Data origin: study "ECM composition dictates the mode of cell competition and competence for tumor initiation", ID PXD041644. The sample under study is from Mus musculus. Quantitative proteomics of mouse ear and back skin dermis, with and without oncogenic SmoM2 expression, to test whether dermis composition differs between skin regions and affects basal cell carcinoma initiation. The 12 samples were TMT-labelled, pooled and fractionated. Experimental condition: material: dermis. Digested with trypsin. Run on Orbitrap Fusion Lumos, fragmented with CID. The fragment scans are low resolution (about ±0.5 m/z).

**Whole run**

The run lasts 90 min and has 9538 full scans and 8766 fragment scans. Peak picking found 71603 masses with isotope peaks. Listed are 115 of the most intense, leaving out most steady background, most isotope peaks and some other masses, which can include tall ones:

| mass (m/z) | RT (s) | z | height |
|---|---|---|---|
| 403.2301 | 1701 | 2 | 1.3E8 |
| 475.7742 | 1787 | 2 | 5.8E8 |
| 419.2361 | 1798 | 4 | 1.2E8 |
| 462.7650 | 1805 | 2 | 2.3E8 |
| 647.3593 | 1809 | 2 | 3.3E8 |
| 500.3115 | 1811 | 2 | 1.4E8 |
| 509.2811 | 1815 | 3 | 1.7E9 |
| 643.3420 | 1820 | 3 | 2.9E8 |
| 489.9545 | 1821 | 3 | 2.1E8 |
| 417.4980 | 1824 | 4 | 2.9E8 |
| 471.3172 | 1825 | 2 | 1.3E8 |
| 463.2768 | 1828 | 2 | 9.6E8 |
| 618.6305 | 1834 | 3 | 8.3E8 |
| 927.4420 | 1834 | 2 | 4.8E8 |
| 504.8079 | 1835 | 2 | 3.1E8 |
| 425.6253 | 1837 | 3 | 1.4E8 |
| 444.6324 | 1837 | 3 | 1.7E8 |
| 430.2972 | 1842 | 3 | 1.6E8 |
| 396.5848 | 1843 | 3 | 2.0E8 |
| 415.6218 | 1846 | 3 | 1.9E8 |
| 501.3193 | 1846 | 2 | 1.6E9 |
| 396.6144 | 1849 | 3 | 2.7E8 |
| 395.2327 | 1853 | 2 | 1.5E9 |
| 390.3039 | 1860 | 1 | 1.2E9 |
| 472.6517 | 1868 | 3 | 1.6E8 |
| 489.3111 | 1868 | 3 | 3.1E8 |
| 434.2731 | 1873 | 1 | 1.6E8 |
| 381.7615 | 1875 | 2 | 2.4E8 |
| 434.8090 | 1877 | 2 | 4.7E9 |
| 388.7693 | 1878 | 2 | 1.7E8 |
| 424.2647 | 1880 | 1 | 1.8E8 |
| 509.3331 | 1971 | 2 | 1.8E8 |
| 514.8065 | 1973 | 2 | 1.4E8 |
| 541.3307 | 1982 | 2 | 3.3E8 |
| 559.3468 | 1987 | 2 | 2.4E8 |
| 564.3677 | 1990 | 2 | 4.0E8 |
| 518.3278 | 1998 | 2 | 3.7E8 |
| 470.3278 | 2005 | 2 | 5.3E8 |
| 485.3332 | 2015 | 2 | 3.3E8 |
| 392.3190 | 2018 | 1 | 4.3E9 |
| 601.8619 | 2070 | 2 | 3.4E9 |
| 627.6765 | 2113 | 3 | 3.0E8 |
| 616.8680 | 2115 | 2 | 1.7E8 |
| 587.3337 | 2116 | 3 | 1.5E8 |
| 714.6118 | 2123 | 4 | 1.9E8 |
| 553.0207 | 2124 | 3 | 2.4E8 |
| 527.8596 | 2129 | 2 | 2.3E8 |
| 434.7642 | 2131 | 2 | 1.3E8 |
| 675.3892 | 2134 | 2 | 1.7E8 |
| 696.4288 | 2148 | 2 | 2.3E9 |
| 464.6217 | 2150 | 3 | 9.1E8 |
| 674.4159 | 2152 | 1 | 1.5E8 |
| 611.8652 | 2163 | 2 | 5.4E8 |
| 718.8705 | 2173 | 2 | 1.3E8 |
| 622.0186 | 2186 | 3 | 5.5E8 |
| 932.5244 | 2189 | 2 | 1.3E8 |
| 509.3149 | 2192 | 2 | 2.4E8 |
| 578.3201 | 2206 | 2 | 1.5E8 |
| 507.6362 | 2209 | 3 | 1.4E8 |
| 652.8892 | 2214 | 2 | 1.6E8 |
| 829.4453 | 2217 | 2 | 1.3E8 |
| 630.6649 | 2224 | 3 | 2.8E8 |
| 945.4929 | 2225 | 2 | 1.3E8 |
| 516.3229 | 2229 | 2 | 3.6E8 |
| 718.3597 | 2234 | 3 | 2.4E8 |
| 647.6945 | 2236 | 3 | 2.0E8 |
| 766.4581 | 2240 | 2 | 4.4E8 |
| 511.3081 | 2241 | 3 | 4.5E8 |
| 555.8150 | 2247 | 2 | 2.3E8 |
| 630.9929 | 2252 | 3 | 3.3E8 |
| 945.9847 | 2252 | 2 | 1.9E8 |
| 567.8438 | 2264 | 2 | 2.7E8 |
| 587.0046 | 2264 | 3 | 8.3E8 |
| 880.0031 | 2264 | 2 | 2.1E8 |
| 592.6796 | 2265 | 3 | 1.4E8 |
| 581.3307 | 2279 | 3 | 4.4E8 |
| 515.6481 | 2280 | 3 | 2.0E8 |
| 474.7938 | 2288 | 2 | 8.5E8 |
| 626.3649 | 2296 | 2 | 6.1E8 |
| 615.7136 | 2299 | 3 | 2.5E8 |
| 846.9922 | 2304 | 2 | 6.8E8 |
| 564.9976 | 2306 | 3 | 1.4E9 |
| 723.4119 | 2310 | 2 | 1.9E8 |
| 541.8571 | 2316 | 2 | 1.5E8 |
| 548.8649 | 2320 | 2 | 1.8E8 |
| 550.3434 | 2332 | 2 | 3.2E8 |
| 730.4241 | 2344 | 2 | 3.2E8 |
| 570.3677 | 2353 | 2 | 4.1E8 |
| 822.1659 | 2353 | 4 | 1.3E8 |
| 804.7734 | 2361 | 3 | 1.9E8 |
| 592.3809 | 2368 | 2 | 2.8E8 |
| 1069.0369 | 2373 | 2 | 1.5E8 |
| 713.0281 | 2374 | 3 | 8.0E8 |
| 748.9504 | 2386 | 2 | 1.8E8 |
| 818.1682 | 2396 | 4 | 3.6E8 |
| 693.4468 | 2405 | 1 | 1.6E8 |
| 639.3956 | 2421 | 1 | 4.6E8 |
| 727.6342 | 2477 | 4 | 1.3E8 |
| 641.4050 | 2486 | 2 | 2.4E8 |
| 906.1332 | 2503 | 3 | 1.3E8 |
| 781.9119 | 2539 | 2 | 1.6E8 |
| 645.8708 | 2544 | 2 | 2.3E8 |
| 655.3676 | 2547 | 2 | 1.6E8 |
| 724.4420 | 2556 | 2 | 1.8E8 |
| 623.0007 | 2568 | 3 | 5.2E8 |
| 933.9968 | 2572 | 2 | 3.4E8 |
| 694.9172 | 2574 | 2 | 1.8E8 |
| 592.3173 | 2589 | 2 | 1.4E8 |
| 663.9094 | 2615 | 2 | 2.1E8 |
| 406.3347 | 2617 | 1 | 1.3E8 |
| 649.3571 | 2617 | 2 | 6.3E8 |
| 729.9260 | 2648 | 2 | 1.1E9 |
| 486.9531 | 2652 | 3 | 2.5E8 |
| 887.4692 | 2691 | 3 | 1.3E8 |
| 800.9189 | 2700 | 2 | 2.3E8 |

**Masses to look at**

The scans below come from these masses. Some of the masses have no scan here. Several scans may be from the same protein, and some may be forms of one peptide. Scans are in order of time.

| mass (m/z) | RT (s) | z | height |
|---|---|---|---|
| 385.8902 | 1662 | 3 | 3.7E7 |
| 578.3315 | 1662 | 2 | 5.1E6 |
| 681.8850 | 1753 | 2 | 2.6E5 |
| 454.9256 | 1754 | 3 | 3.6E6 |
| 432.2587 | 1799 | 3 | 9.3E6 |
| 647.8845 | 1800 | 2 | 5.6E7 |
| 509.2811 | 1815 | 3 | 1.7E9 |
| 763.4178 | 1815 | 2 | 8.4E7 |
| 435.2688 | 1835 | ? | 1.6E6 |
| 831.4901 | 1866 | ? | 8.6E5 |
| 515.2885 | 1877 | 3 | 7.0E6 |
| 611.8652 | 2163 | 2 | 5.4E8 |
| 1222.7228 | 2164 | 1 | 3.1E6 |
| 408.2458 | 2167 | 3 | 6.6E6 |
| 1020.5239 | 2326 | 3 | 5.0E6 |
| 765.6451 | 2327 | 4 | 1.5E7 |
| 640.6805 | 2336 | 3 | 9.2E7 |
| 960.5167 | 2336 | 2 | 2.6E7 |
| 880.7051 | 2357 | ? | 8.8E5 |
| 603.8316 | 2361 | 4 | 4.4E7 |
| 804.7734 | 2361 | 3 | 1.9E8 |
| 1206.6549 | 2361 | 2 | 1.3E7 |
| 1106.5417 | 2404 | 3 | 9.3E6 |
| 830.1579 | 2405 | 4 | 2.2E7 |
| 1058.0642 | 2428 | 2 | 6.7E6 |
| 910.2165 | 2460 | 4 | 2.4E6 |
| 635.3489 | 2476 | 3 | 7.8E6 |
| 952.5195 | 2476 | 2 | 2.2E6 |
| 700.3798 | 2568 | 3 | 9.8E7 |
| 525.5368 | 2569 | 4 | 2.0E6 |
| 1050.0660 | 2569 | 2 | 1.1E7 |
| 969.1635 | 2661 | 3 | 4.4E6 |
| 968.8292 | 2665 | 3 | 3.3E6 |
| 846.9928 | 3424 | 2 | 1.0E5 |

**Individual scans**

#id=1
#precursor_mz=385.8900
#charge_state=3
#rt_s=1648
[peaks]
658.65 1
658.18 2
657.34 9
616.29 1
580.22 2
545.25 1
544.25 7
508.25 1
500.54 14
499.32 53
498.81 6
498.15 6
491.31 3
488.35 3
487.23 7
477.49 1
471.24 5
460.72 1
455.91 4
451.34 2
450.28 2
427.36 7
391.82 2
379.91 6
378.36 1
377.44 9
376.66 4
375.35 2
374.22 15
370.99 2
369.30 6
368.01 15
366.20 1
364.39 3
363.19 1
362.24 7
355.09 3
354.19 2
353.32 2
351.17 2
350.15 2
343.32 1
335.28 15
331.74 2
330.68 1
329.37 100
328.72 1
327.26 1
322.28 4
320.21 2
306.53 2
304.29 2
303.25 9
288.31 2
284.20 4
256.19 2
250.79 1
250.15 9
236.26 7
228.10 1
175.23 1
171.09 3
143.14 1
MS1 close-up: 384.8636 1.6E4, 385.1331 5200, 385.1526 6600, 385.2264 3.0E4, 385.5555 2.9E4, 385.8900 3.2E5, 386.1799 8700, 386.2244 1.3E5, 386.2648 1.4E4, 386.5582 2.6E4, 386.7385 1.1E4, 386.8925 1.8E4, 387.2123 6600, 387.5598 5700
Leading candidate: [TMTpro]-GHP[Oxidation]GLAGAR (90%)
Interpreted peaks:
303.25 y3 +GAR
374.22 y4 +A
487.23 y5 +L
544.25 y6 +G
657.34 y7 +P[Oxidation]
329.37 y7(2+)
362.24 b1 +[TMTpro]-G
499.32 b2 +H
250.15 b2(2+)
335.28 b4(2+) +P[Oxidation]G
427.36 b6(2+) +LA
455.91 b7(2+) +G
491.31 b8(2+) +A
471.24 a2
363.19 b1 M+1
375.35 y4 M+1
488.35 y5 M+1
545.25 y6 M+1
658.18 y7 M+1

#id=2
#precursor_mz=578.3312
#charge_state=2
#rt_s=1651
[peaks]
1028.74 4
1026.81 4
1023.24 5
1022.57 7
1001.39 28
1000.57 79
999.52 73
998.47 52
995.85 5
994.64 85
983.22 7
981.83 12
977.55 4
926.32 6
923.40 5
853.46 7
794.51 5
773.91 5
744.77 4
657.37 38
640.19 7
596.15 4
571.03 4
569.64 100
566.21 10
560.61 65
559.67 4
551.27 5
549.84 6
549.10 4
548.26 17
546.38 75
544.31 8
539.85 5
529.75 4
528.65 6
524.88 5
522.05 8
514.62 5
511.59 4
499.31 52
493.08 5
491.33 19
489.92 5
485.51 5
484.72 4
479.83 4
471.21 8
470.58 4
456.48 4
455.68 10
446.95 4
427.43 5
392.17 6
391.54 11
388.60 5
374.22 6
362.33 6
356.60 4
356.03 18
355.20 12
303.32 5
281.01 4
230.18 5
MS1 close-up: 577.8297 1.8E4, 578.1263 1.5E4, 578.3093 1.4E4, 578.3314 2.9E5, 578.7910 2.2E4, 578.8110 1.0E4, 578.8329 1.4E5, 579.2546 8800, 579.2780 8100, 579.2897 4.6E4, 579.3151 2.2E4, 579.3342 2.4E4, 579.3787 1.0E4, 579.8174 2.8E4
Leading candidate: unassigned

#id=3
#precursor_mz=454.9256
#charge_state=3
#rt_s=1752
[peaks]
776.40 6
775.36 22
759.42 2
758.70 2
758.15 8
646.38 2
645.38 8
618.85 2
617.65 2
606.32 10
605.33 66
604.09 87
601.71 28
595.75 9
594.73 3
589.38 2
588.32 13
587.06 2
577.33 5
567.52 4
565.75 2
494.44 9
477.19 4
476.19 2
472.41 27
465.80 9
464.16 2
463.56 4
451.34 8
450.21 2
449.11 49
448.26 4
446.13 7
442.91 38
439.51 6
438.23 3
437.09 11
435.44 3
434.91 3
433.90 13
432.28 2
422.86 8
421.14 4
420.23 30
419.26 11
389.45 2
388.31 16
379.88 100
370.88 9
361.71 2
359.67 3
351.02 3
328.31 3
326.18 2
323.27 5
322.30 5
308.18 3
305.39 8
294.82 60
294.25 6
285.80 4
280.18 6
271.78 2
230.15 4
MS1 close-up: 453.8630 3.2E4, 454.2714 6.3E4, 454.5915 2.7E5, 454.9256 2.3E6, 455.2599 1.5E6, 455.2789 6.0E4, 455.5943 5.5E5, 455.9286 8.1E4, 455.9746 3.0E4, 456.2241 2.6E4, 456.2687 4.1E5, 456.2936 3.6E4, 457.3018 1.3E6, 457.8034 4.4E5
Leading candidate: [TMTpro]-DGQP[Oxidation]GHK[TMTpro] (90%)
Interpreted peaks:
451.34 y1 +K[TMTpro]
588.32 y2 +H
294.82 y2(2+)
645.38 y3 +G
379.88 y4(2+) +P[Oxidation]
472.41 y6(2+) +GQ
420.23 b1 +[TMTpro]-D
477.19 b2 +G
359.67 b4(2+) +QP[Oxidation]
775.36 b5 +G
388.31 b5(2+)
577.33 a3
449.11 prec-H2O(3+)
421.14 b1 M+1
589.38 y2 M+1
646.38 y3 M+1
776.40 b5 M+1

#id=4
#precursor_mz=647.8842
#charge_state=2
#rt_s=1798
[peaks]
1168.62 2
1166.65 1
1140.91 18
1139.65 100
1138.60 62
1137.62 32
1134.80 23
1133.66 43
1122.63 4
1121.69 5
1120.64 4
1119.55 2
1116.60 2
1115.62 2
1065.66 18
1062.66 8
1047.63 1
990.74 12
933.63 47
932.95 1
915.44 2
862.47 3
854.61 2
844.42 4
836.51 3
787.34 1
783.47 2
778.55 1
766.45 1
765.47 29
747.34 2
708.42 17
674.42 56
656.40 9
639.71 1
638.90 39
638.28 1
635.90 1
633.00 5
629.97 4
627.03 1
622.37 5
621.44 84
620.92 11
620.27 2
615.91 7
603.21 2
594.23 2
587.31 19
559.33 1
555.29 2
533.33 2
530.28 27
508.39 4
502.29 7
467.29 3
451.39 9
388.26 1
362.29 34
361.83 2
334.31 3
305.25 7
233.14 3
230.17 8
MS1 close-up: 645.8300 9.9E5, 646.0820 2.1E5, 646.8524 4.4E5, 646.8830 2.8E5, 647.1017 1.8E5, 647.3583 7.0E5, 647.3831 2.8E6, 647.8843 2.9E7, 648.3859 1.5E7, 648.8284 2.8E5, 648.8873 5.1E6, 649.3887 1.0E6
Leading candidate: [TMTpro]-GPAGSP[Oxidation]GK[TMTpro] (90%)
Interpreted peaks:
451.39 y1 +K[TMTpro]
508.39 y2 +G
621.44 y3 +P[Oxidation]
708.42 y4 +S
765.47 y5 +G
836.51 y6 +A
933.63 y7 +P
467.29 y7(2+)
362.29 b1 +[TMTpro]-G
530.28 b3 +PA
587.31 b4 +G
674.42 b5 +S
844.42 b7 +P[Oxidation]G
656.40 b5-H2O
334.31 a1
502.29 a3
638.90 prec-H2O(2+)
622.37 y3 M+1
766.45 y5 M+1

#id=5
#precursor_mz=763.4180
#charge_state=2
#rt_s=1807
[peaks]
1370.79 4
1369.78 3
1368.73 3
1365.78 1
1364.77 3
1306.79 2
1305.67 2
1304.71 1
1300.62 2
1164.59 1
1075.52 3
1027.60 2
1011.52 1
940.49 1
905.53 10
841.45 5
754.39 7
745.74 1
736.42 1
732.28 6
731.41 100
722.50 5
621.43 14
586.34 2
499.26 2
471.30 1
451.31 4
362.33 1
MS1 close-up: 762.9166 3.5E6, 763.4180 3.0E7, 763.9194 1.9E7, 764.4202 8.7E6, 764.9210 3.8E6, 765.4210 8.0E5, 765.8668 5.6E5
Leading candidate: [TMTpro]-GHSGM[Oxidation]DGLK[TMTpro] (99%)
Interpreted peaks:
451.31 y1 +K[TMTpro]
621.43 y3 +GL
499.26 b2 +[TMTpro]-GH
586.34 b3 +S
905.53 b6 +GM[Oxidation]D
1075.52 b8 +GL
471.30 a2
754.39 prec-H2O(2+)

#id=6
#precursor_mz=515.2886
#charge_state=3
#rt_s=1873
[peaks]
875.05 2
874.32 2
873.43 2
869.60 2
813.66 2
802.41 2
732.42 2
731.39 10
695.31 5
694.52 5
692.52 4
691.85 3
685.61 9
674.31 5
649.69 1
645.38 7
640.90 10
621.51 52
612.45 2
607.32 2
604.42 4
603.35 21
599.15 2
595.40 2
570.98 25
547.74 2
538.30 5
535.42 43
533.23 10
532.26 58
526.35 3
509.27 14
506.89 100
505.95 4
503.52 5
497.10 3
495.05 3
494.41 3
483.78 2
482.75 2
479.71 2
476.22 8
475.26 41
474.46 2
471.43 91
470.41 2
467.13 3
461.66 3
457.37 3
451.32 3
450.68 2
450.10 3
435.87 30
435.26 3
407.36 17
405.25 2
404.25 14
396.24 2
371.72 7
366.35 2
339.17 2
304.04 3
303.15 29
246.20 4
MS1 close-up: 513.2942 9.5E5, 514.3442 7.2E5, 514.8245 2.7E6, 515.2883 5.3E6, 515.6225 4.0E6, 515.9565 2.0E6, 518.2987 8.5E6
Leading candidate: [TMTpro]-GIP[Oxidation]GPAGAAGATGAR (70%) / anything else (30%)
Interpreted peaks:
246.20 y2 +AR
303.15 y3 +G
404.25 y4 +T
475.26 y5 +A
532.26 y6 +G
603.35 y7 +A
674.31 y8 +A
731.39 y9 +G
366.35 y9(2+)
802.41 y10 +A
645.38 b4
407.36 b6(2+) +PA
435.87 b7(2+) +G
471.43 b8(2+) +A
506.89 b9(2+) +A
570.98 b11(2+) +GA
621.51 b12(2+) +T
685.61 b14(2+) +GA
640.90 b13-H2O(2+)
535.42 y13(2+) or b10(2+)
509.27 prec-H2O(3+)
405.25 y4 M+1
476.22 y5 M+1
533.23 y6 M+1
604.42 y7 M+1
732.42 y9 M+1

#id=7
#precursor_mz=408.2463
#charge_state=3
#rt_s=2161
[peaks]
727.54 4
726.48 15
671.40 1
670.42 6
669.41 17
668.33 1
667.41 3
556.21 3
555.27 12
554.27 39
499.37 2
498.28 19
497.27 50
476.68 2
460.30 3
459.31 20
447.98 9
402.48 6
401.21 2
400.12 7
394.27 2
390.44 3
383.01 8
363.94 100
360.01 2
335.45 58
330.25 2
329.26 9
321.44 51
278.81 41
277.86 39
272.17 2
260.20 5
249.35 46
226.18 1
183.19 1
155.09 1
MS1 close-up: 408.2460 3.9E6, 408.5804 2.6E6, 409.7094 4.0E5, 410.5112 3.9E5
Leading candidate: [TMTpro]-PGPIGPAGPR (99%)
Interpreted peaks:
272.17 y2 +PR
329.26 y3 +G
400.12 y4 +A
497.27 y5 +P
249.35 y5(2+)
554.27 y6 +G
277.86 y6(2+)
667.41 y7 +I
383.01 y8(2+) +P
459.31 b2 +[TMTpro]-PG
278.81 b3(2+) +P
669.41 b4 +I
335.45 b4(2+)
726.48 b5 +G
363.94 b5(2+)
447.98 b7(2+) +PA
401.21 y4 M+1
460.30 b2 M+1
498.28 y5 M+1
555.27 y6 M+1
668.33 y7 M+1
670.42 b4 M+1
727.54 b5 M+1

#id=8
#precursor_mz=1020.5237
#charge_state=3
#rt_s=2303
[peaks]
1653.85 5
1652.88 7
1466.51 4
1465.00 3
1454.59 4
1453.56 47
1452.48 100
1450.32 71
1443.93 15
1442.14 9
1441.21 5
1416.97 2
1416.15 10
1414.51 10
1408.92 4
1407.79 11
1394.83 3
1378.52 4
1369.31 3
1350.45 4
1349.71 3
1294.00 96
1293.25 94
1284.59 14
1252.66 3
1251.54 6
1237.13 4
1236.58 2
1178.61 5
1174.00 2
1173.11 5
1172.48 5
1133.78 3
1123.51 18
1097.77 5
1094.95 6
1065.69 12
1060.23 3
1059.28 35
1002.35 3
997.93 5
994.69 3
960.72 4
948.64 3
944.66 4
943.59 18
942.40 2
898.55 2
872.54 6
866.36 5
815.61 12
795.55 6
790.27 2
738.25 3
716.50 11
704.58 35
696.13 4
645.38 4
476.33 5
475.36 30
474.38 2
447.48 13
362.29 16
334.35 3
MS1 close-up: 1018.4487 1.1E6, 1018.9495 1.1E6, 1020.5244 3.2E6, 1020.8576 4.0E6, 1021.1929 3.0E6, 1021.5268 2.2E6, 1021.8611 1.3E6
Leading candidate: [TMTpro]-GIP[Oxidation]GAVGAPGPAGASGDRGEAGAAGPSGPAGPR (75%) / anything else (25%)
Interpreted peaks:
795.55 y9
866.36 y10 +A
994.69 y12 +GA
1065.69 y13 +A
1251.54 y15 +GE
1407.79 y16 +R
704.58 y16(2+)
1059.28 y25(2+)
1123.51 y27(2+) +GA
1236.58 y30(2+) +GAV
1293.25 y31(2+) +P[Oxidation]
1349.71 y32(2+) +I
362.29 b1 +[TMTpro]-G
475.36 b2 +I
645.38 b4 +P[Oxidation]G
716.50 b5 +A
815.61 b6 +V
872.54 b7 +G
943.59 b8 +A
1652.88 b17
1394.83 b31(2+)
334.35 a1
447.48 a2
1284.59 y31-NH3(2+) or y31-H2O(2+)
476.33 b2 M+1
944.66 b8 M+1
1252.66 y15 M+1
1408.92 y16 M+1
1653.85 b17 M+1

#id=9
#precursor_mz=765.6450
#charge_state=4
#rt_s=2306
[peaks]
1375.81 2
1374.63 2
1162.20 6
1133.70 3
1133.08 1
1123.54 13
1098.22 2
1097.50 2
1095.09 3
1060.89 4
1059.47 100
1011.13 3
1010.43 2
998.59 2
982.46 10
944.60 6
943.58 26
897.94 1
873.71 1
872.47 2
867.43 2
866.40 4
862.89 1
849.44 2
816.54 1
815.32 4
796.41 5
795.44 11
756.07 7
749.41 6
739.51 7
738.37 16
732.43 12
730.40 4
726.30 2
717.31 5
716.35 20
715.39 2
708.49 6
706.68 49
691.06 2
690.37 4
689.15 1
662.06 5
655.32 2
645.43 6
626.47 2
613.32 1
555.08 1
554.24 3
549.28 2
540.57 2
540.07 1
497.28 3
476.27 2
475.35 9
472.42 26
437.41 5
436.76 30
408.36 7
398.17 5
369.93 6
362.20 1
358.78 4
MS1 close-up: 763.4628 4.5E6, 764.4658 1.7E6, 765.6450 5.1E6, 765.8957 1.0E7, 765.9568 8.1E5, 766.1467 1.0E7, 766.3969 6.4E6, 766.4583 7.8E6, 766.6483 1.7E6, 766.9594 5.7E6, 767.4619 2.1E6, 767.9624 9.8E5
Leading candidate: [TMTpro]-GIP[Oxidation]GAVGAPGPAGASGDRGEAGAAGPSGPAGPR (70%) / anything else (30%)
Interpreted peaks:
497.28 y5
554.24 y6 +G
738.37 y8 +PS
795.44 y9 +G
866.40 y10 +A
626.47 y15(2+)
982.46 y23(2+)
1059.47 y25(2+) +PG
706.68 y25(3+)
1123.54 y27(2+) +GA
475.35 b2 +[TMTpro]-GI
645.43 b4 +P[Oxidation]G
716.35 b5 +A
872.47 b7 +VG
436.76 b7(2+)
943.58 b8 +A
472.42 b8(2+)
849.44 y10-NH3
476.27 b2 M+1
555.08 y6 M+1
717.31 b5 M+1
739.51 y8 M+1
796.41 y9 M+1
867.43 y10 M+1
944.60 b8 M+1

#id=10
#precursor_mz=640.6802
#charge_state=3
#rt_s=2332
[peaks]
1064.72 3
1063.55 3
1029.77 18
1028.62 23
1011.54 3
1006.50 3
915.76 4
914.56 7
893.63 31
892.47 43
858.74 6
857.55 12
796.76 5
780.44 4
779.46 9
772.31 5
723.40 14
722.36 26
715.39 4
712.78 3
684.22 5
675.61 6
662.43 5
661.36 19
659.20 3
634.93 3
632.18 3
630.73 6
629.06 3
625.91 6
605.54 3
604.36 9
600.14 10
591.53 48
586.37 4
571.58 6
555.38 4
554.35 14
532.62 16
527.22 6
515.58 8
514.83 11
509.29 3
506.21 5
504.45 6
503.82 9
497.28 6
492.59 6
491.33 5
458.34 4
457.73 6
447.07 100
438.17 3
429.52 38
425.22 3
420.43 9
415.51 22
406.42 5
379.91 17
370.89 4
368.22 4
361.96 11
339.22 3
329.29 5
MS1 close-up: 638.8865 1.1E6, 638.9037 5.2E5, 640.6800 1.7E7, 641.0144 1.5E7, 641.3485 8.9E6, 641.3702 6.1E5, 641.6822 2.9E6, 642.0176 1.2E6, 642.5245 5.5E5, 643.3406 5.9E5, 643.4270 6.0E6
Leading candidate: [TMTpro]-GELGPVGNP[Oxidation]GPAGPAGPR (75%) / anything else (25%)
Interpreted peaks:
329.29 y3 +GPR
497.28 y5 +PA
554.35 y6 +G
722.36 y8 +PA
361.96 y8(2+)
779.46 y9 +G
892.47 y10 +P[Oxidation]
447.07 y10(2+)
1006.50 y11 +N
503.82 y11(2+)
1063.55 y12 +G
532.62 y12(2+)
715.39 y16(2+)
491.33 b2 +[TMTpro]-GE
604.36 b3 +L
661.36 b4 +G
379.91 b5(2+) +P
857.55 b6 +V
429.52 b6(2+)
914.56 b7 +G
1028.62 b8 +N
514.83 b8(2+)
600.14 b10(2+) +P[Oxidation]G
586.37 b3-H2O
1011.54 b8-NH3
555.38 y6 M+1
605.54 b3 M+1
662.43 b4 M+1
723.40 y8 M+1
780.44 y9 M+1
858.74 b6 M+1
893.63 y10 M+1
1029.77 b8 M+1

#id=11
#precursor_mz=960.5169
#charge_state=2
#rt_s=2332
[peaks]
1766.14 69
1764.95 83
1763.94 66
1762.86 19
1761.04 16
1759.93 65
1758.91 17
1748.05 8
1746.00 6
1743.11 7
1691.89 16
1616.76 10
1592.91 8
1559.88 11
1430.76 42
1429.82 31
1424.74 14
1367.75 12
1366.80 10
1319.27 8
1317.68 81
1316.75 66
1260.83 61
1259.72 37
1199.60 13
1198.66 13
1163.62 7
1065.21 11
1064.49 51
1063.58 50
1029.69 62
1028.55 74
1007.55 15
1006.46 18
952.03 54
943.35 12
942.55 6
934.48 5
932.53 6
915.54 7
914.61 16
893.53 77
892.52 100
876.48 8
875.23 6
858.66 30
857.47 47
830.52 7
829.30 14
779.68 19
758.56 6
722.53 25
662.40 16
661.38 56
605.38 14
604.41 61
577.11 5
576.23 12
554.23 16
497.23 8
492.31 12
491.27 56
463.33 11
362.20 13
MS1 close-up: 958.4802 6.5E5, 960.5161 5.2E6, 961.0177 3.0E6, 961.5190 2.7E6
Leading candidate: [TMTpro]-GELGPVGNP[Oxidation]GPAGPAGPR (75%) / anything else (25%)
Interpreted peaks:
497.23 y5
554.23 y6 +G
722.53 y8 +PA
892.52 y10 +P[Oxidation]G
1006.46 y11 +N
1063.58 y12 +G
1259.72 y14 +PV
1316.75 y15 +G
1429.82 y16 +L
362.20 b1 +[TMTpro]-G
491.27 b2 +E
604.41 b3 +L
661.38 b4 +G
758.56 b5 +P
857.47 b6 +V
914.61 b7 +G
1028.55 b8 +N
1198.66 b10 +P[Oxidation]G
1366.80 b12 +PA
1746.00 b17
463.33 a2
492.31 b2 M+1
605.38 b3 M+1
662.40 b4 M+1
858.66 b6 M+1
915.54 b7 M+1

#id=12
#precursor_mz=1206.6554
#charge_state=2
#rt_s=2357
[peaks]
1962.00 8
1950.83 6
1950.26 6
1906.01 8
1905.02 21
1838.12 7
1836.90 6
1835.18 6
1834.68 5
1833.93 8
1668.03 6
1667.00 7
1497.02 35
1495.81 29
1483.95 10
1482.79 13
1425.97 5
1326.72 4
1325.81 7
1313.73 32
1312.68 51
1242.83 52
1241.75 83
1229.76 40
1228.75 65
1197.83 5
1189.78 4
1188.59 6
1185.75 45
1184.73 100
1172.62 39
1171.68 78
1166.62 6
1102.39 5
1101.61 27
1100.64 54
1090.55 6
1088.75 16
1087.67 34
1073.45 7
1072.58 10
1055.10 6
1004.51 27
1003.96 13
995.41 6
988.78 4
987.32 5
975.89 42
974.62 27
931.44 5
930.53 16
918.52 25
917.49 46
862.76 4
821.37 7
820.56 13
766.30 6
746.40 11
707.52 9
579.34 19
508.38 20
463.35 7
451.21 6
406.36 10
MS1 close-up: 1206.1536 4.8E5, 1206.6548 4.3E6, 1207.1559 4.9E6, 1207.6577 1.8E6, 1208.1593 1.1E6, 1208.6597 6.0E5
Leading candidate: [TMTpro]-TGP[Oxidation]P[Oxidation]GPSGIAGPP[Oxidation]GPP[Oxidation]GAAGK[TMTpro] (85%) / anything else (15%)
Interpreted peaks:
508.38 y2 +GK[TMTpro]
579.34 y3 +A
707.52 y5 +GA
820.56 y6 +P[Oxidation]
917.49 y7 +P
974.62 y8 +G
1087.67 y9 +P[Oxidation]
1184.73 y10 +P
1241.75 y11 +G
1312.68 y12 +A
1425.97 y13 +I
1482.79 y14 +G
1667.00 y16 +PS
862.76 y17(2+) +G
1836.90 y18 +P[Oxidation]
975.89 y19(2+) +P[Oxidation]
1004.51 y20(2+) +G
406.36 b1 +[TMTpro]-T
463.35 b2 +G
746.40 b5 +P[Oxidation]P[Oxidation]G
930.53 b7 +PS
1100.64 b9 +GI
1171.68 b10 +A
1228.75 b11 +G
1325.81 b12 +P
1495.81 b14 +P[Oxidation]G
1833.93 b18
1905.02 b19 +A
1962.00 b20 +G
1166.62 y10-H2O
1072.58 a9
1197.83 prec-H2O(2+)
821.37 y6 M+1
918.52 y7 M+1
931.44 b7 M+1
1088.75 y9 M+1
1101.61 b9 M+1
1172.62 b10 M+1
1185.75 y10 M+1
1229.76 b11 M+1
1242.83 y11 M+1
1313.73 y12 M+1
1326.72 b12 M+1
1483.95 y14 M+1
1668.03 y16 M+1
1906.01 b19 M+1

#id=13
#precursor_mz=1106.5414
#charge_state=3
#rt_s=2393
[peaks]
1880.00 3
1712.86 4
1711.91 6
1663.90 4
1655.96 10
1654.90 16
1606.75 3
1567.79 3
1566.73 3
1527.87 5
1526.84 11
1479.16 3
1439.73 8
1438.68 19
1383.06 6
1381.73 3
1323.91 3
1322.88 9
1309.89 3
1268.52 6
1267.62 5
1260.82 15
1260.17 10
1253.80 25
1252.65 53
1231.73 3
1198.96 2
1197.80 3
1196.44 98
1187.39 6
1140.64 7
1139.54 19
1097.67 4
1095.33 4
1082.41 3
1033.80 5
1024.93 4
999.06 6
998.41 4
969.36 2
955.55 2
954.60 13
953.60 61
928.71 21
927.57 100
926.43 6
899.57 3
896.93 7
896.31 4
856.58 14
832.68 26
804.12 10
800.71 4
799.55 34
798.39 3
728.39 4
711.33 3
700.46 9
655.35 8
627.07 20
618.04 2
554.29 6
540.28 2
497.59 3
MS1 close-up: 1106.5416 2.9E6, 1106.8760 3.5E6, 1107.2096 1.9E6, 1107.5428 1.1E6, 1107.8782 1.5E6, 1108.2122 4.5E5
Leading candidate: no peptide assigned

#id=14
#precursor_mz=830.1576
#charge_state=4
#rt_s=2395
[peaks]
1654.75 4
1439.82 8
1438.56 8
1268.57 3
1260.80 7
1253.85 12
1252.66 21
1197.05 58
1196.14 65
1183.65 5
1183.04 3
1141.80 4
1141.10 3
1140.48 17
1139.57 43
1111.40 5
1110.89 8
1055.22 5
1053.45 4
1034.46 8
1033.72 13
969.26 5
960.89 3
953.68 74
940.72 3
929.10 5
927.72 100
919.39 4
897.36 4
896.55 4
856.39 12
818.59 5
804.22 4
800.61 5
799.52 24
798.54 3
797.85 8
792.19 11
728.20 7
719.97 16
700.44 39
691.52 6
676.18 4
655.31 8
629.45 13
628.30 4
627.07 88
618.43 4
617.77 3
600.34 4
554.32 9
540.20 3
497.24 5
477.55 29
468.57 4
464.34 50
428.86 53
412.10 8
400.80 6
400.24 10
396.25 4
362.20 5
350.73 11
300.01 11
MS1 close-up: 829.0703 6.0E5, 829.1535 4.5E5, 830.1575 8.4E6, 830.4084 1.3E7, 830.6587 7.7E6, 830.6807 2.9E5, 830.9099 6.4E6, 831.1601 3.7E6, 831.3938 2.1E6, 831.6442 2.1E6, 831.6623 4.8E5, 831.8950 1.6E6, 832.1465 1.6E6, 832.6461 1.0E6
Leading candidate: no reliable match

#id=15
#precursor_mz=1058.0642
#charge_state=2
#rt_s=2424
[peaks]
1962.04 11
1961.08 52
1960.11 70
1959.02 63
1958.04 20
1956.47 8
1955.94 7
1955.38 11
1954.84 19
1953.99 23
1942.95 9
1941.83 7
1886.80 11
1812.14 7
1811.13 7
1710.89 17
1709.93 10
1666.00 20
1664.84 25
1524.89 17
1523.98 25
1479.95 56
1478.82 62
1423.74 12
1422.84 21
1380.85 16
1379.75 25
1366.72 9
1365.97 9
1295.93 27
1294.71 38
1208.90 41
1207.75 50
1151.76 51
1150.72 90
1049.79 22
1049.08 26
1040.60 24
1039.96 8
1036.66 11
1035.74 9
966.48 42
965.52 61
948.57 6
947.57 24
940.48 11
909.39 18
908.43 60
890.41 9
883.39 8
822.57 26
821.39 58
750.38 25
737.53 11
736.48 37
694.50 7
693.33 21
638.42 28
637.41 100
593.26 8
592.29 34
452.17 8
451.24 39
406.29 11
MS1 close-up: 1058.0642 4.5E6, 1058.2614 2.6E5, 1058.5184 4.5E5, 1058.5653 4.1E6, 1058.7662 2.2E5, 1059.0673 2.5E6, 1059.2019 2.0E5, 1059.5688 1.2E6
Leading candidate: [TMTpro]-TGETGASGPP[Oxidation]GFVGEK[TMTpro] (70%) / anything else (30%)
Interpreted peaks:
451.24 y1 +K[TMTpro]
637.41 y3 +GE
736.48 y4 +V
883.39 y5 +F
940.48 y6 +G
1150.72 y8 +PP[Oxidation]
1207.75 y9 +G
1294.71 y10 +S
1422.84 y12 +GA
1523.98 y13 +T
1709.93 y15 +GE
406.29 b1 +[TMTpro]-T
592.29 b3 +GE
693.33 b4 +T
750.38 b5 +G
821.39 b6 +A
908.43 b7 +S
965.52 b8 +G
1379.75 b12
1478.82 b13 +V
1664.84 b15 +GE
1036.66 y7-NH3
890.41 b7-H2O
947.57 b8-H2O
1049.08 prec-H2O(2+)
452.17 y1 M+1
593.26 b3 M+1
638.42 y3 M+1
694.50 b4 M+1
737.53 y4 M+1
822.57 b6 M+1
909.39 b7 M+1
948.57 b8-H2O M+1
966.48 b8 M+1
1151.76 y8 M+1
1208.90 y9 M+1
1380.85 b12 M+1
1423.74 y12 M+1
1479.95 b13 M+1
1524.89 y13 M+1
1666.00 b15 M+1

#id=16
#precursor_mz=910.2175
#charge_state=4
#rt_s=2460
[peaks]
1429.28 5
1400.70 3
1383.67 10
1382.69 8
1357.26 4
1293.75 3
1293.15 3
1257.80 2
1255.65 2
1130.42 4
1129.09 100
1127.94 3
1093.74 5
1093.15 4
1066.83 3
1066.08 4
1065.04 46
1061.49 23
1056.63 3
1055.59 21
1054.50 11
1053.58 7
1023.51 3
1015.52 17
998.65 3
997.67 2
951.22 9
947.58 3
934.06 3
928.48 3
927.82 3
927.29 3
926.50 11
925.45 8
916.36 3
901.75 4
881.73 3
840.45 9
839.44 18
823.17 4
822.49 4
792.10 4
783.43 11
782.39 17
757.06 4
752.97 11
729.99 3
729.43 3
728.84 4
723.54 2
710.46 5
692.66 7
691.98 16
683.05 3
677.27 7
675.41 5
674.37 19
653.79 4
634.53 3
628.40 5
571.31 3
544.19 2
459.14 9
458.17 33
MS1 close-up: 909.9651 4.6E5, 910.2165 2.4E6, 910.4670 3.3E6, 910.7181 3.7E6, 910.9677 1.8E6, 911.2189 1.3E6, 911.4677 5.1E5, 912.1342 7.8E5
Leading candidate: [TMTpro]-GPSGAPGPDGNK[TMTpro]GEAGAVGAP[Oxidation]GSAGASGPGGLPGER (70%) / anything else (30%)
Interpreted peaks:
458.17 y4
571.31 y5 +L
628.40 y6 +G
782.39 y8 +PG
839.44 y9 +G
926.50 y10 +S
1054.50 y12 +GA
1382.69 y16
691.98 y16(2+)
674.37 b5
925.45 b8 +PGP
951.22 b15(2+)
1015.52 b17(2+) +GA
1065.04 b18(2+) +V
1129.09 b20(2+) +GA
1055.59 b18-H2O(2+)
459.14 y4 M+1
675.41 b5 M+1
783.43 y8 M+1
840.45 y9 M+1

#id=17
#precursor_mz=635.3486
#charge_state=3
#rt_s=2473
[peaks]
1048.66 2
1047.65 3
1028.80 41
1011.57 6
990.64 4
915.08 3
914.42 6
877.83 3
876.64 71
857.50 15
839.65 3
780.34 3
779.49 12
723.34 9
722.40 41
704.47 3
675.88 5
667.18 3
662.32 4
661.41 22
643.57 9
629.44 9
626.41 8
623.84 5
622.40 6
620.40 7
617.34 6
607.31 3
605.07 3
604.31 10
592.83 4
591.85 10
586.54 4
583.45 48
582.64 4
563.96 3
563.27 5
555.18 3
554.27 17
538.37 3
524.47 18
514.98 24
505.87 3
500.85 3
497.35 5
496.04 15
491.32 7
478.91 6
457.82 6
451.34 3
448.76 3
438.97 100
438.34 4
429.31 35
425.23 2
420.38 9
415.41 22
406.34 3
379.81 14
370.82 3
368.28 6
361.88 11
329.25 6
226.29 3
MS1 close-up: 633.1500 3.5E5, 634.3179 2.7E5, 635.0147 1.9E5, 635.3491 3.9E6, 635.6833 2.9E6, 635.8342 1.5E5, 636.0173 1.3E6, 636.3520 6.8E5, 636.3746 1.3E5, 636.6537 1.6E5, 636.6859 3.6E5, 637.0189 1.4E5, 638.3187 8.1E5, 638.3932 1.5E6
Leading candidate: [TMTpro]-GELGPVGNPGPAGPAGPR (99%)
Interpreted peaks:
329.25 y3 +GPR
497.35 y5 +PA
554.27 y6 +G
722.40 y8 +PA
361.88 y8(2+)
779.49 y9 +G
876.64 y10 +P
438.97 y10(2+)
990.64 y11 +N
496.04 y11(2+)
1047.65 y12 +G
524.47 y12(2+)
622.40 y14(2+) +PV
491.32 b2 +[TMTpro]-GE
604.31 b3 +L
661.41 b4 +G
379.81 b5(2+) +P
857.50 b6 +V
429.31 b6(2+)
914.42 b7 +G
1028.80 b8 +N
514.98 b8(2+)
591.85 b10(2+) +PG
607.31 y7-H2O
1011.57 b8-NH3
629.44 prec-H2O(3+)
555.18 y6 M+1
662.32 b4 M+1
723.34 y8 M+1
780.34 y9 M+1
877.83 y10 M+1
1048.66 y12 M+1

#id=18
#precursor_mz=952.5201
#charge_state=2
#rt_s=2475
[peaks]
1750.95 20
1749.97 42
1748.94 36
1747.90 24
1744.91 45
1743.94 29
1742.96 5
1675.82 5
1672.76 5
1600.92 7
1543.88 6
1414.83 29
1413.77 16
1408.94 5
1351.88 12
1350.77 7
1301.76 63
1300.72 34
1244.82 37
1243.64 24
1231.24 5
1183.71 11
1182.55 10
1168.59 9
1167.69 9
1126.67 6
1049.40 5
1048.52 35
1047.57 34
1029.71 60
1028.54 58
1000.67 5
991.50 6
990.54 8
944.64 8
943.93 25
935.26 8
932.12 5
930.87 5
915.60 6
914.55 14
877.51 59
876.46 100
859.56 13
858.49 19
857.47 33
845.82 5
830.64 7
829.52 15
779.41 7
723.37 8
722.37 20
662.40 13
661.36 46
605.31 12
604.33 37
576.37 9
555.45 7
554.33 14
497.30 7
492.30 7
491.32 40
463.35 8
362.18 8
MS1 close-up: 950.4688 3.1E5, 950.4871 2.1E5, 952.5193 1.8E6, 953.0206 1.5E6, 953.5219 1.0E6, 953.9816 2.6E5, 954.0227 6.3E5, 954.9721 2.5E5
The same neutral mass as scan 17, in a different charge state and at about the same time. Shared peaks include scan 17's b8, y5, y6, y8, y9, y10, y11 and y12.
Leading candidate: [TMTpro]-GELGPVGNPGPAGPAGPR (99%)
Interpreted peaks:
497.30 y5
554.33 y6 +G
722.37 y8 +PA
779.41 y9 +G
876.46 y10 +P
990.54 y11 +N
1047.57 y12 +G
1243.64 y14 +PV
1300.72 y15 +G
1413.77 y16 +L
362.18 b1 +[TMTpro]-G
491.32 b2 +E
604.33 b3 +L
661.36 b4 +G
857.47 b6 +PV
914.55 b7 +G
1028.54 b8 +N
1182.55 b10 +PG
1350.77 b12 +PA
463.35 a2
576.37 a3
829.52 a6
1000.67 a8
492.30 b2 M+1
605.31 b3 M+1
662.40 b4 M+1
723.37 y8 M+1
858.49 b6 M+1
877.51 y10 M+1
915.60 b7 M+1
991.50 y11 M+1

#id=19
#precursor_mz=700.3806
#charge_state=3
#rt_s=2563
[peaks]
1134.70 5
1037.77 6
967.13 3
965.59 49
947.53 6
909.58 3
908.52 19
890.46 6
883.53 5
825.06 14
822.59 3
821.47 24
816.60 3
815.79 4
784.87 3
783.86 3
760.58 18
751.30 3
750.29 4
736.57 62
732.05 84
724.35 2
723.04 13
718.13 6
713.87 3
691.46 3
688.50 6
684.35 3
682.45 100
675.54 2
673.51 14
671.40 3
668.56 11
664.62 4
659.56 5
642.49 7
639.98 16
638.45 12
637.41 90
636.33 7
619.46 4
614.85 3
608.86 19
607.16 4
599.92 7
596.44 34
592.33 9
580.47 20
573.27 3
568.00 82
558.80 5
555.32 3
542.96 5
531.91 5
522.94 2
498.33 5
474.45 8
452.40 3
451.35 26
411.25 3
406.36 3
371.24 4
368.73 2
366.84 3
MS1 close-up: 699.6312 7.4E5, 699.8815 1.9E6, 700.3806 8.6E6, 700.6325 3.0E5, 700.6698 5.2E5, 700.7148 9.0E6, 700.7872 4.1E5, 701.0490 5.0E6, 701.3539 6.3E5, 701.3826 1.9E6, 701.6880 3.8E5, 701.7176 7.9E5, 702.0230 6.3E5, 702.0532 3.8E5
Leading candidate: [TMTpro]-TGETGASGPPGFVGEK[TMTpro] (99%)
Interpreted peaks:
451.35 y1 +K[TMTpro]
637.41 y3 +GE
736.57 y4 +V
883.53 y5 +F
1037.77 y7 +PG
1134.70 y8 +P
568.00 y8(2+)
596.44 y9(2+) +G
639.98 y10(2+) +S
406.36 b1 +[TMTpro]-T
592.33 b3 +GE
821.47 b6 +TGA
908.52 b7 +S
965.59 b8 +G
531.91 b9(2+) +P
608.86 b11(2+) +PG
682.45 b12(2+) +F
732.05 b13(2+) +V
760.58 b14(2+) +G
825.06 b15(2+) +E
619.46 y3-H2O
890.46 b7-H2O
947.53 b8-H2O
673.51 b12-H2O(2+)
723.04 b13-H2O(2+)
580.47 y2 or b10(2+)
452.40 y1 M+1
638.45 y3 M+1
822.59 b6 M+1
909.58 b7 M+1

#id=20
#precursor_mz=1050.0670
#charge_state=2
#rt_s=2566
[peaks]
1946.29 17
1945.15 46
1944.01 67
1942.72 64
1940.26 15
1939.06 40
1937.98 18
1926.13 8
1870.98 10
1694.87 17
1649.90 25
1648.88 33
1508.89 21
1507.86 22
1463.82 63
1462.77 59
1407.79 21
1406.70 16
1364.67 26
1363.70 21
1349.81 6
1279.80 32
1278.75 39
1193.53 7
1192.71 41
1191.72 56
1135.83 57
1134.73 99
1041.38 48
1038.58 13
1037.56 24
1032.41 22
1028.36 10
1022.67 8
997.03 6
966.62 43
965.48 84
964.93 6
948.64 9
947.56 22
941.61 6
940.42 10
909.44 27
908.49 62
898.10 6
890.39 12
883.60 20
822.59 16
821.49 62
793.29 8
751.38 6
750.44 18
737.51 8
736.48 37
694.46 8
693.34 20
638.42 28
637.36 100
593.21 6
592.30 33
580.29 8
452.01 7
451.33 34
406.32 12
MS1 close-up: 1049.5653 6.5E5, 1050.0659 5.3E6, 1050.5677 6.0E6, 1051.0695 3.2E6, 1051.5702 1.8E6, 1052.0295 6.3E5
Same neutral mass as scan 19, in a different charge state and at about the same time. Shared peaks include scan 19's b7, b8, y1, y3, y4, y5, y7 and y8.
Leading candidate: [TMTpro]-TGETGASGPPGFVGEK[TMTpro] (99%)
Interpreted peaks:
451.33 y1 +K[TMTpro]
580.29 y2 +E
637.36 y3 +G
736.48 y4 +V
883.60 y5 +F
940.42 y6 +G
1037.56 y7 +P
1134.73 y8 +P
1191.72 y9 +G
1278.75 y10 +S
1349.81 y11 +A
1406.70 y12 +G
1507.86 y13 +T
406.32 b1 +[TMTpro]-T
592.30 b3 +GE
693.34 b4 +T
750.44 b5 +G
821.49 b6 +A
908.49 b7 +S
965.48 b8 +G
1363.70 b12
1462.77 b13 +V
1648.88 b15 +GE
890.39 b7-H2O
947.56 b8-H2O
1041.38 prec-H2O(2+)
593.21 b3 M+1
638.42 y3 M+1
694.46 b4 M+1
737.51 y4 M+1
751.38 b5 M+1
822.59 b6 M+1
909.44 b7 M+1
941.61 y6 M+1
948.64 b8-H2O M+1
966.62 b8 M+1
1038.58 y7 M+1
1135.83 y8 M+1
1192.71 y9 M+1
1279.80 y10 M+1
1463.82 b13 M+1
1508.89 y13 M+1
1649.90 b15 M+1

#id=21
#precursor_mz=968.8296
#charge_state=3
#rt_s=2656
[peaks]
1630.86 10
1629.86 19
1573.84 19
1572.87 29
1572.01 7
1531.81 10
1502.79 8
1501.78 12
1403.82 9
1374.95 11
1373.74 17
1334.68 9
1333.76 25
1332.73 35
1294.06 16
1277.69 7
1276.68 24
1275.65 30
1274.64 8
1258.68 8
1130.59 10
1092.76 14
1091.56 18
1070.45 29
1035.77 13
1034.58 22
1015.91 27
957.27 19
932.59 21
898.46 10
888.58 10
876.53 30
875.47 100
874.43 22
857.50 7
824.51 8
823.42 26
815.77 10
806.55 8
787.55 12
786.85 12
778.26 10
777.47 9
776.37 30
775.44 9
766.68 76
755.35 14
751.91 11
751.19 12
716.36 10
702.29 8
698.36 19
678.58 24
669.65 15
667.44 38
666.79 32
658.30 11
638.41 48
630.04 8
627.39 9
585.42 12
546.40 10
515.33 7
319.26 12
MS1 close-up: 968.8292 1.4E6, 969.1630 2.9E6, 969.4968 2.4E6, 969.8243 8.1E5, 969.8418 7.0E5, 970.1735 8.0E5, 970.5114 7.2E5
Leading candidate: [TMTpro]-GEN[Deamidated]GIVGPTGSVGAAGPSGPNGPPGPVGSR (90%)
Interpreted peaks:
319.26 y3 +GSR
515.33 y5 +PV
823.42 y9
1034.58 y11 +PN
1091.56 y12 +G
546.40 y12(2+)
1275.65 y14 +PS
638.41 y14(2+)
1332.73 y15 +G
666.79 y15(2+)
1403.82 y16 +A
702.29 y16(2+)
1531.81 y18 +GA
766.68 y18(2+)
1015.91 y24(2+)
776.37 b5
875.47 b6 +V
932.59 b7 +G
1130.59 b9 +PT
1274.64 b11 +GS
1373.74 b12 +V
1501.78 b14 +GA
1572.87 b15 +A
786.85 b15(2+)
1629.86 b16 +G
1258.68 y14-NH3
857.50 b6-H2O
898.46 b18-H2O(2+)
815.77 b16(2+) or y19(2+)
777.47 b5 M+1
824.51 y9 M+1
876.53 b6 M+1
1035.77 y11 M+1
1092.76 y12 M+1
1276.68 y14 M+1
1333.76 y15 M+1
1502.79 b14 M+1
1573.84 b15 M+1

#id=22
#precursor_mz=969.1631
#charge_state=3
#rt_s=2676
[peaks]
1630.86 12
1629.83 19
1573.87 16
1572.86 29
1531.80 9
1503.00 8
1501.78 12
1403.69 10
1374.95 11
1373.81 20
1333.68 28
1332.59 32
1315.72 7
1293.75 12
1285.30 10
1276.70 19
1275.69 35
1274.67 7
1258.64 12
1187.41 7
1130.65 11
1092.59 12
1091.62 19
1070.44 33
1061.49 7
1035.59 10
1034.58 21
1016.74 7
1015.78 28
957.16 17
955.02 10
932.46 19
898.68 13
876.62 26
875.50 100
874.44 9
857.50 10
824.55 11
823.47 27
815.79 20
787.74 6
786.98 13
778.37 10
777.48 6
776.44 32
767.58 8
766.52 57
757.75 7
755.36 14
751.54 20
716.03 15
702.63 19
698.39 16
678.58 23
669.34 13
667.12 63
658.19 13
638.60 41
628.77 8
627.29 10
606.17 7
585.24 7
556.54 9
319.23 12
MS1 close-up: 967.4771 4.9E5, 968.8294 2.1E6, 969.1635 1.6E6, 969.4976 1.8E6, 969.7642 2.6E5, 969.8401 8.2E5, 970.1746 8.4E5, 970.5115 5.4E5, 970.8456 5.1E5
Leading candidate: [TMTpro]-GEN[Deamidated]GIVGPTGSVGAAGPSGPNGPPGPVGSR as its M+1 isotope (90%)
Interpreted peaks:
319.23 y3 +GSR
669.34 y7
823.47 y9 +GP
1034.58 y11 +PN
1091.62 y12 +G
1275.69 y14 +PS
638.60 y14(2+)
1332.59 y15 +G
667.12 y15(2+)
1403.69 y16 +A
702.63 y16(2+)
1531.80 y18 +GA
1015.78 y24(2+)
606.17 b3 +[TMTpro]-GEN[Deamidated]
776.44 b5 +GI
875.50 b6 +V
932.46 b7 +G
1130.65 b9 +PT
1274.67 b11 +GS
1373.81 b12 +V
716.03 b13(2+) +G
1501.78 b14 +A
751.54 b14(2+)
1572.86 b15 +A
786.98 b15(2+)
1629.83 b16 +G
1070.44 b22(2+)
1293.75 b27(2+)
1258.64 y14-NH3
1315.72 y15-NH3
857.50 b6-H2O
898.68 b18-H2O(2+)
766.52 y8 or y18(2+)
815.79 b16(2+) or y19(2+)
777.48 b5 M+1
824.55 y9 M+1
876.62 b6 M+1
1035.59 y11 M+1
1092.59 y12 M+1
1276.70 y14 M+1
1333.68 y15 M+1
1374.95 b12 M+1
1573.87 b15 M+1

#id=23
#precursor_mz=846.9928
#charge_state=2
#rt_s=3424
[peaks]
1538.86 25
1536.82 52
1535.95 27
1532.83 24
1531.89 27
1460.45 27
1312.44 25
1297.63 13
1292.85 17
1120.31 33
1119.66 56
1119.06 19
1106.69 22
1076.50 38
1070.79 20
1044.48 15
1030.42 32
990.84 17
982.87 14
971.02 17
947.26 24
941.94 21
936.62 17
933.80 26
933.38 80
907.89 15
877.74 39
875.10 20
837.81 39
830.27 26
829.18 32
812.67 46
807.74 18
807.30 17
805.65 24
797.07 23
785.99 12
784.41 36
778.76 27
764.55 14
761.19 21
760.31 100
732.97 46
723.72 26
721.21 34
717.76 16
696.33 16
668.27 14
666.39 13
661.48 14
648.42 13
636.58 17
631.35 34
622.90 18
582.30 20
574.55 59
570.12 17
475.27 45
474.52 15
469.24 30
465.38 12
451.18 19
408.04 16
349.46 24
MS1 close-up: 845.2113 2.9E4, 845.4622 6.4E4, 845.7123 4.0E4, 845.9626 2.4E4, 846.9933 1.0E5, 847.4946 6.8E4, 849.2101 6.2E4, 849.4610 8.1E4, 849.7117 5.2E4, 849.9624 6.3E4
Leading candidate: [TMTpro]-GLVGEP[Oxidation]GPAGSK[TMTpro] (50%) / anything else (50%)
Interpreted peaks:
451.18 y1 +K[TMTpro]
666.39 y4 +AGS
933.38 y7 +P[Oxidation]GP
1119.66 y9 +GE
475.27 b2 +[TMTpro]-GL
574.55 b3 +V
631.35 b4 +G
760.31 b5 +E
648.42 y4-H2O
1044.48 y8-H2O
837.81 prec-H2O(2+)
761.19 b5 M+1

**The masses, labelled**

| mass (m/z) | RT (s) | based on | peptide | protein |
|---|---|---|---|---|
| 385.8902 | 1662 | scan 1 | [TMTpro]-GHP[Oxidation]GLAGAR | Col1a2 |
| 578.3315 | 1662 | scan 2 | unassigned | - |
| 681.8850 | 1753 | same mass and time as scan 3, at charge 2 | [TMTpro]-DGQP[Oxidation]GHK[TMTpro] | Col1a2 |
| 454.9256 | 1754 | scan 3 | [TMTpro]-DGQP[Oxidation]GHK[TMTpro] | Col1a2 |
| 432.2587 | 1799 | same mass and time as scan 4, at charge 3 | [TMTpro]-GPAGSP[Oxidation]GK[TMTpro] | Col1a2 |
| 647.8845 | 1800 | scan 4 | [TMTpro]-GPAGSP[Oxidation]GK[TMTpro] | Col1a2 |
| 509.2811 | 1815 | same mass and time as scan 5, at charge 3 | [TMTpro]-GHSGM[Oxidation]DGLK[TMTpro] | Col1a2 |
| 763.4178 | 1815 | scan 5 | [TMTpro]-GHSGM[Oxidation]DGLK[TMTpro] | Col1a2 |
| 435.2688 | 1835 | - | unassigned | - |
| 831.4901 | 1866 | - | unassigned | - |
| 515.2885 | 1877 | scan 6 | [TMTpro]-GIP[Oxidation]GPAGAAGATGAR (uncertain) | Col1a2, if the peptide is right |
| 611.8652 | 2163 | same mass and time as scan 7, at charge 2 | [TMTpro]-PGPIGPAGPR | Col1a2 |
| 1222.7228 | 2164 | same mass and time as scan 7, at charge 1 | [TMTpro]-PGPIGPAGPR | Col1a2 |
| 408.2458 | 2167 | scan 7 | [TMTpro]-PGPIGPAGPR | Col1a2 |
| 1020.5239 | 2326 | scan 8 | [TMTpro]-GIP[Oxidation]GAVGAPGPAGASGDRGEAGAAGPSGPAGPR (uncertain) | Col1a2, if the peptide is right |
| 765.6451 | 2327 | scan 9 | [TMTpro]-GIP[Oxidation]GAVGAPGPAGASGDRGEAGAAGPSGPAGPR (uncertain) | Col1a2, if the peptide is right |
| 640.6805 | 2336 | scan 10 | [TMTpro]-GELGPVGNP[Oxidation]GPAGPAGPR (uncertain) | Col1a2, if the peptide is right |
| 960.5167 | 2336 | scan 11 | [TMTpro]-GELGPVGNP[Oxidation]GPAGPAGPR (uncertain) | Col1a2, if the peptide is right |
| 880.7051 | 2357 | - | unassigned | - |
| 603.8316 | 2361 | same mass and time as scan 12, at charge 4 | [TMTpro]-TGP[Oxidation]P[Oxidation]GPSGIAGPP[Oxidation]GPP[Oxidation]GAAGK[TMTpro] | Col1a2 |
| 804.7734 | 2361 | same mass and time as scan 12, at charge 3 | [TMTpro]-TGP[Oxidation]P[Oxidation]GPSGIAGPP[Oxidation]GPP[Oxidation]GAAGK[TMTpro] | Col1a2 |
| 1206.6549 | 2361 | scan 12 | [TMTpro]-TGP[Oxidation]P[Oxidation]GPSGIAGPP[Oxidation]GPP[Oxidation]GAAGK[TMTpro] | Col1a2 |
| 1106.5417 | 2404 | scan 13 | unassigned | - |
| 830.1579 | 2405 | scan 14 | unassigned | - |
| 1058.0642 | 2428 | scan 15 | [TMTpro]-TGETGASGPP[Oxidation]GFVGEK[TMTpro] (uncertain) | Col1a2, if the peptide is right |
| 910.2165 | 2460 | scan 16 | [TMTpro]-GPSGAPGPDGNK[TMTpro]GEAGAVGAP[Oxidation]GSAGASGPGGLPGER (uncertain) | Col1a2, if the peptide is right |
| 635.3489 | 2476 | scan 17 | [TMTpro]-GELGPVGNPGPAGPAGPR | Col1a2 |
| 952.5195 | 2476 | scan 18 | [TMTpro]-GELGPVGNPGPAGPAGPR | Col1a2 |
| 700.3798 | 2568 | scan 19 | [TMTpro]-TGETGASGPPGFVGEK[TMTpro] | Col1a2 |
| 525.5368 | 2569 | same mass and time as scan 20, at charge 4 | [TMTpro]-TGETGASGPPGFVGEK[TMTpro] | Col1a2 |
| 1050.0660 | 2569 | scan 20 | [TMTpro]-TGETGASGPPGFVGEK[TMTpro] | Col1a2 |
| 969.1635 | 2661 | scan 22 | [TMTpro]-GEN[Deamidated]GIVGPTGSVGAAGPSGPNGPPGPVGSR as its M+1 isotope | Col1a2 |
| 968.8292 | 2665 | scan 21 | [TMTpro]-GEN[Deamidated]GIVGPTGSVGAAGPSGPNGPPGPVGSR | Col1a2 |
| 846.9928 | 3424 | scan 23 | [TMTpro]-GLVGEP[Oxidation]GPAGSK[TMTpro] (uncertain) | Col1a2, if the peptide is right |

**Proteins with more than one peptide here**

- Scans 1, 3, 4, 5, 7, 12, 17, 18, 19, 20, 21 and 22: 9 peptides of Collagen alpha-2(I) chain (Col1a2, Q01149). These scans cover residues 139-146, 187-195, 271-288, 483-492, 517-525, 754-783, 801-821, 837-852 and 945-951 of its 1372 residues. Scans 6, 8, 9, 10, 11, 15, 16 and 23 may belong here too.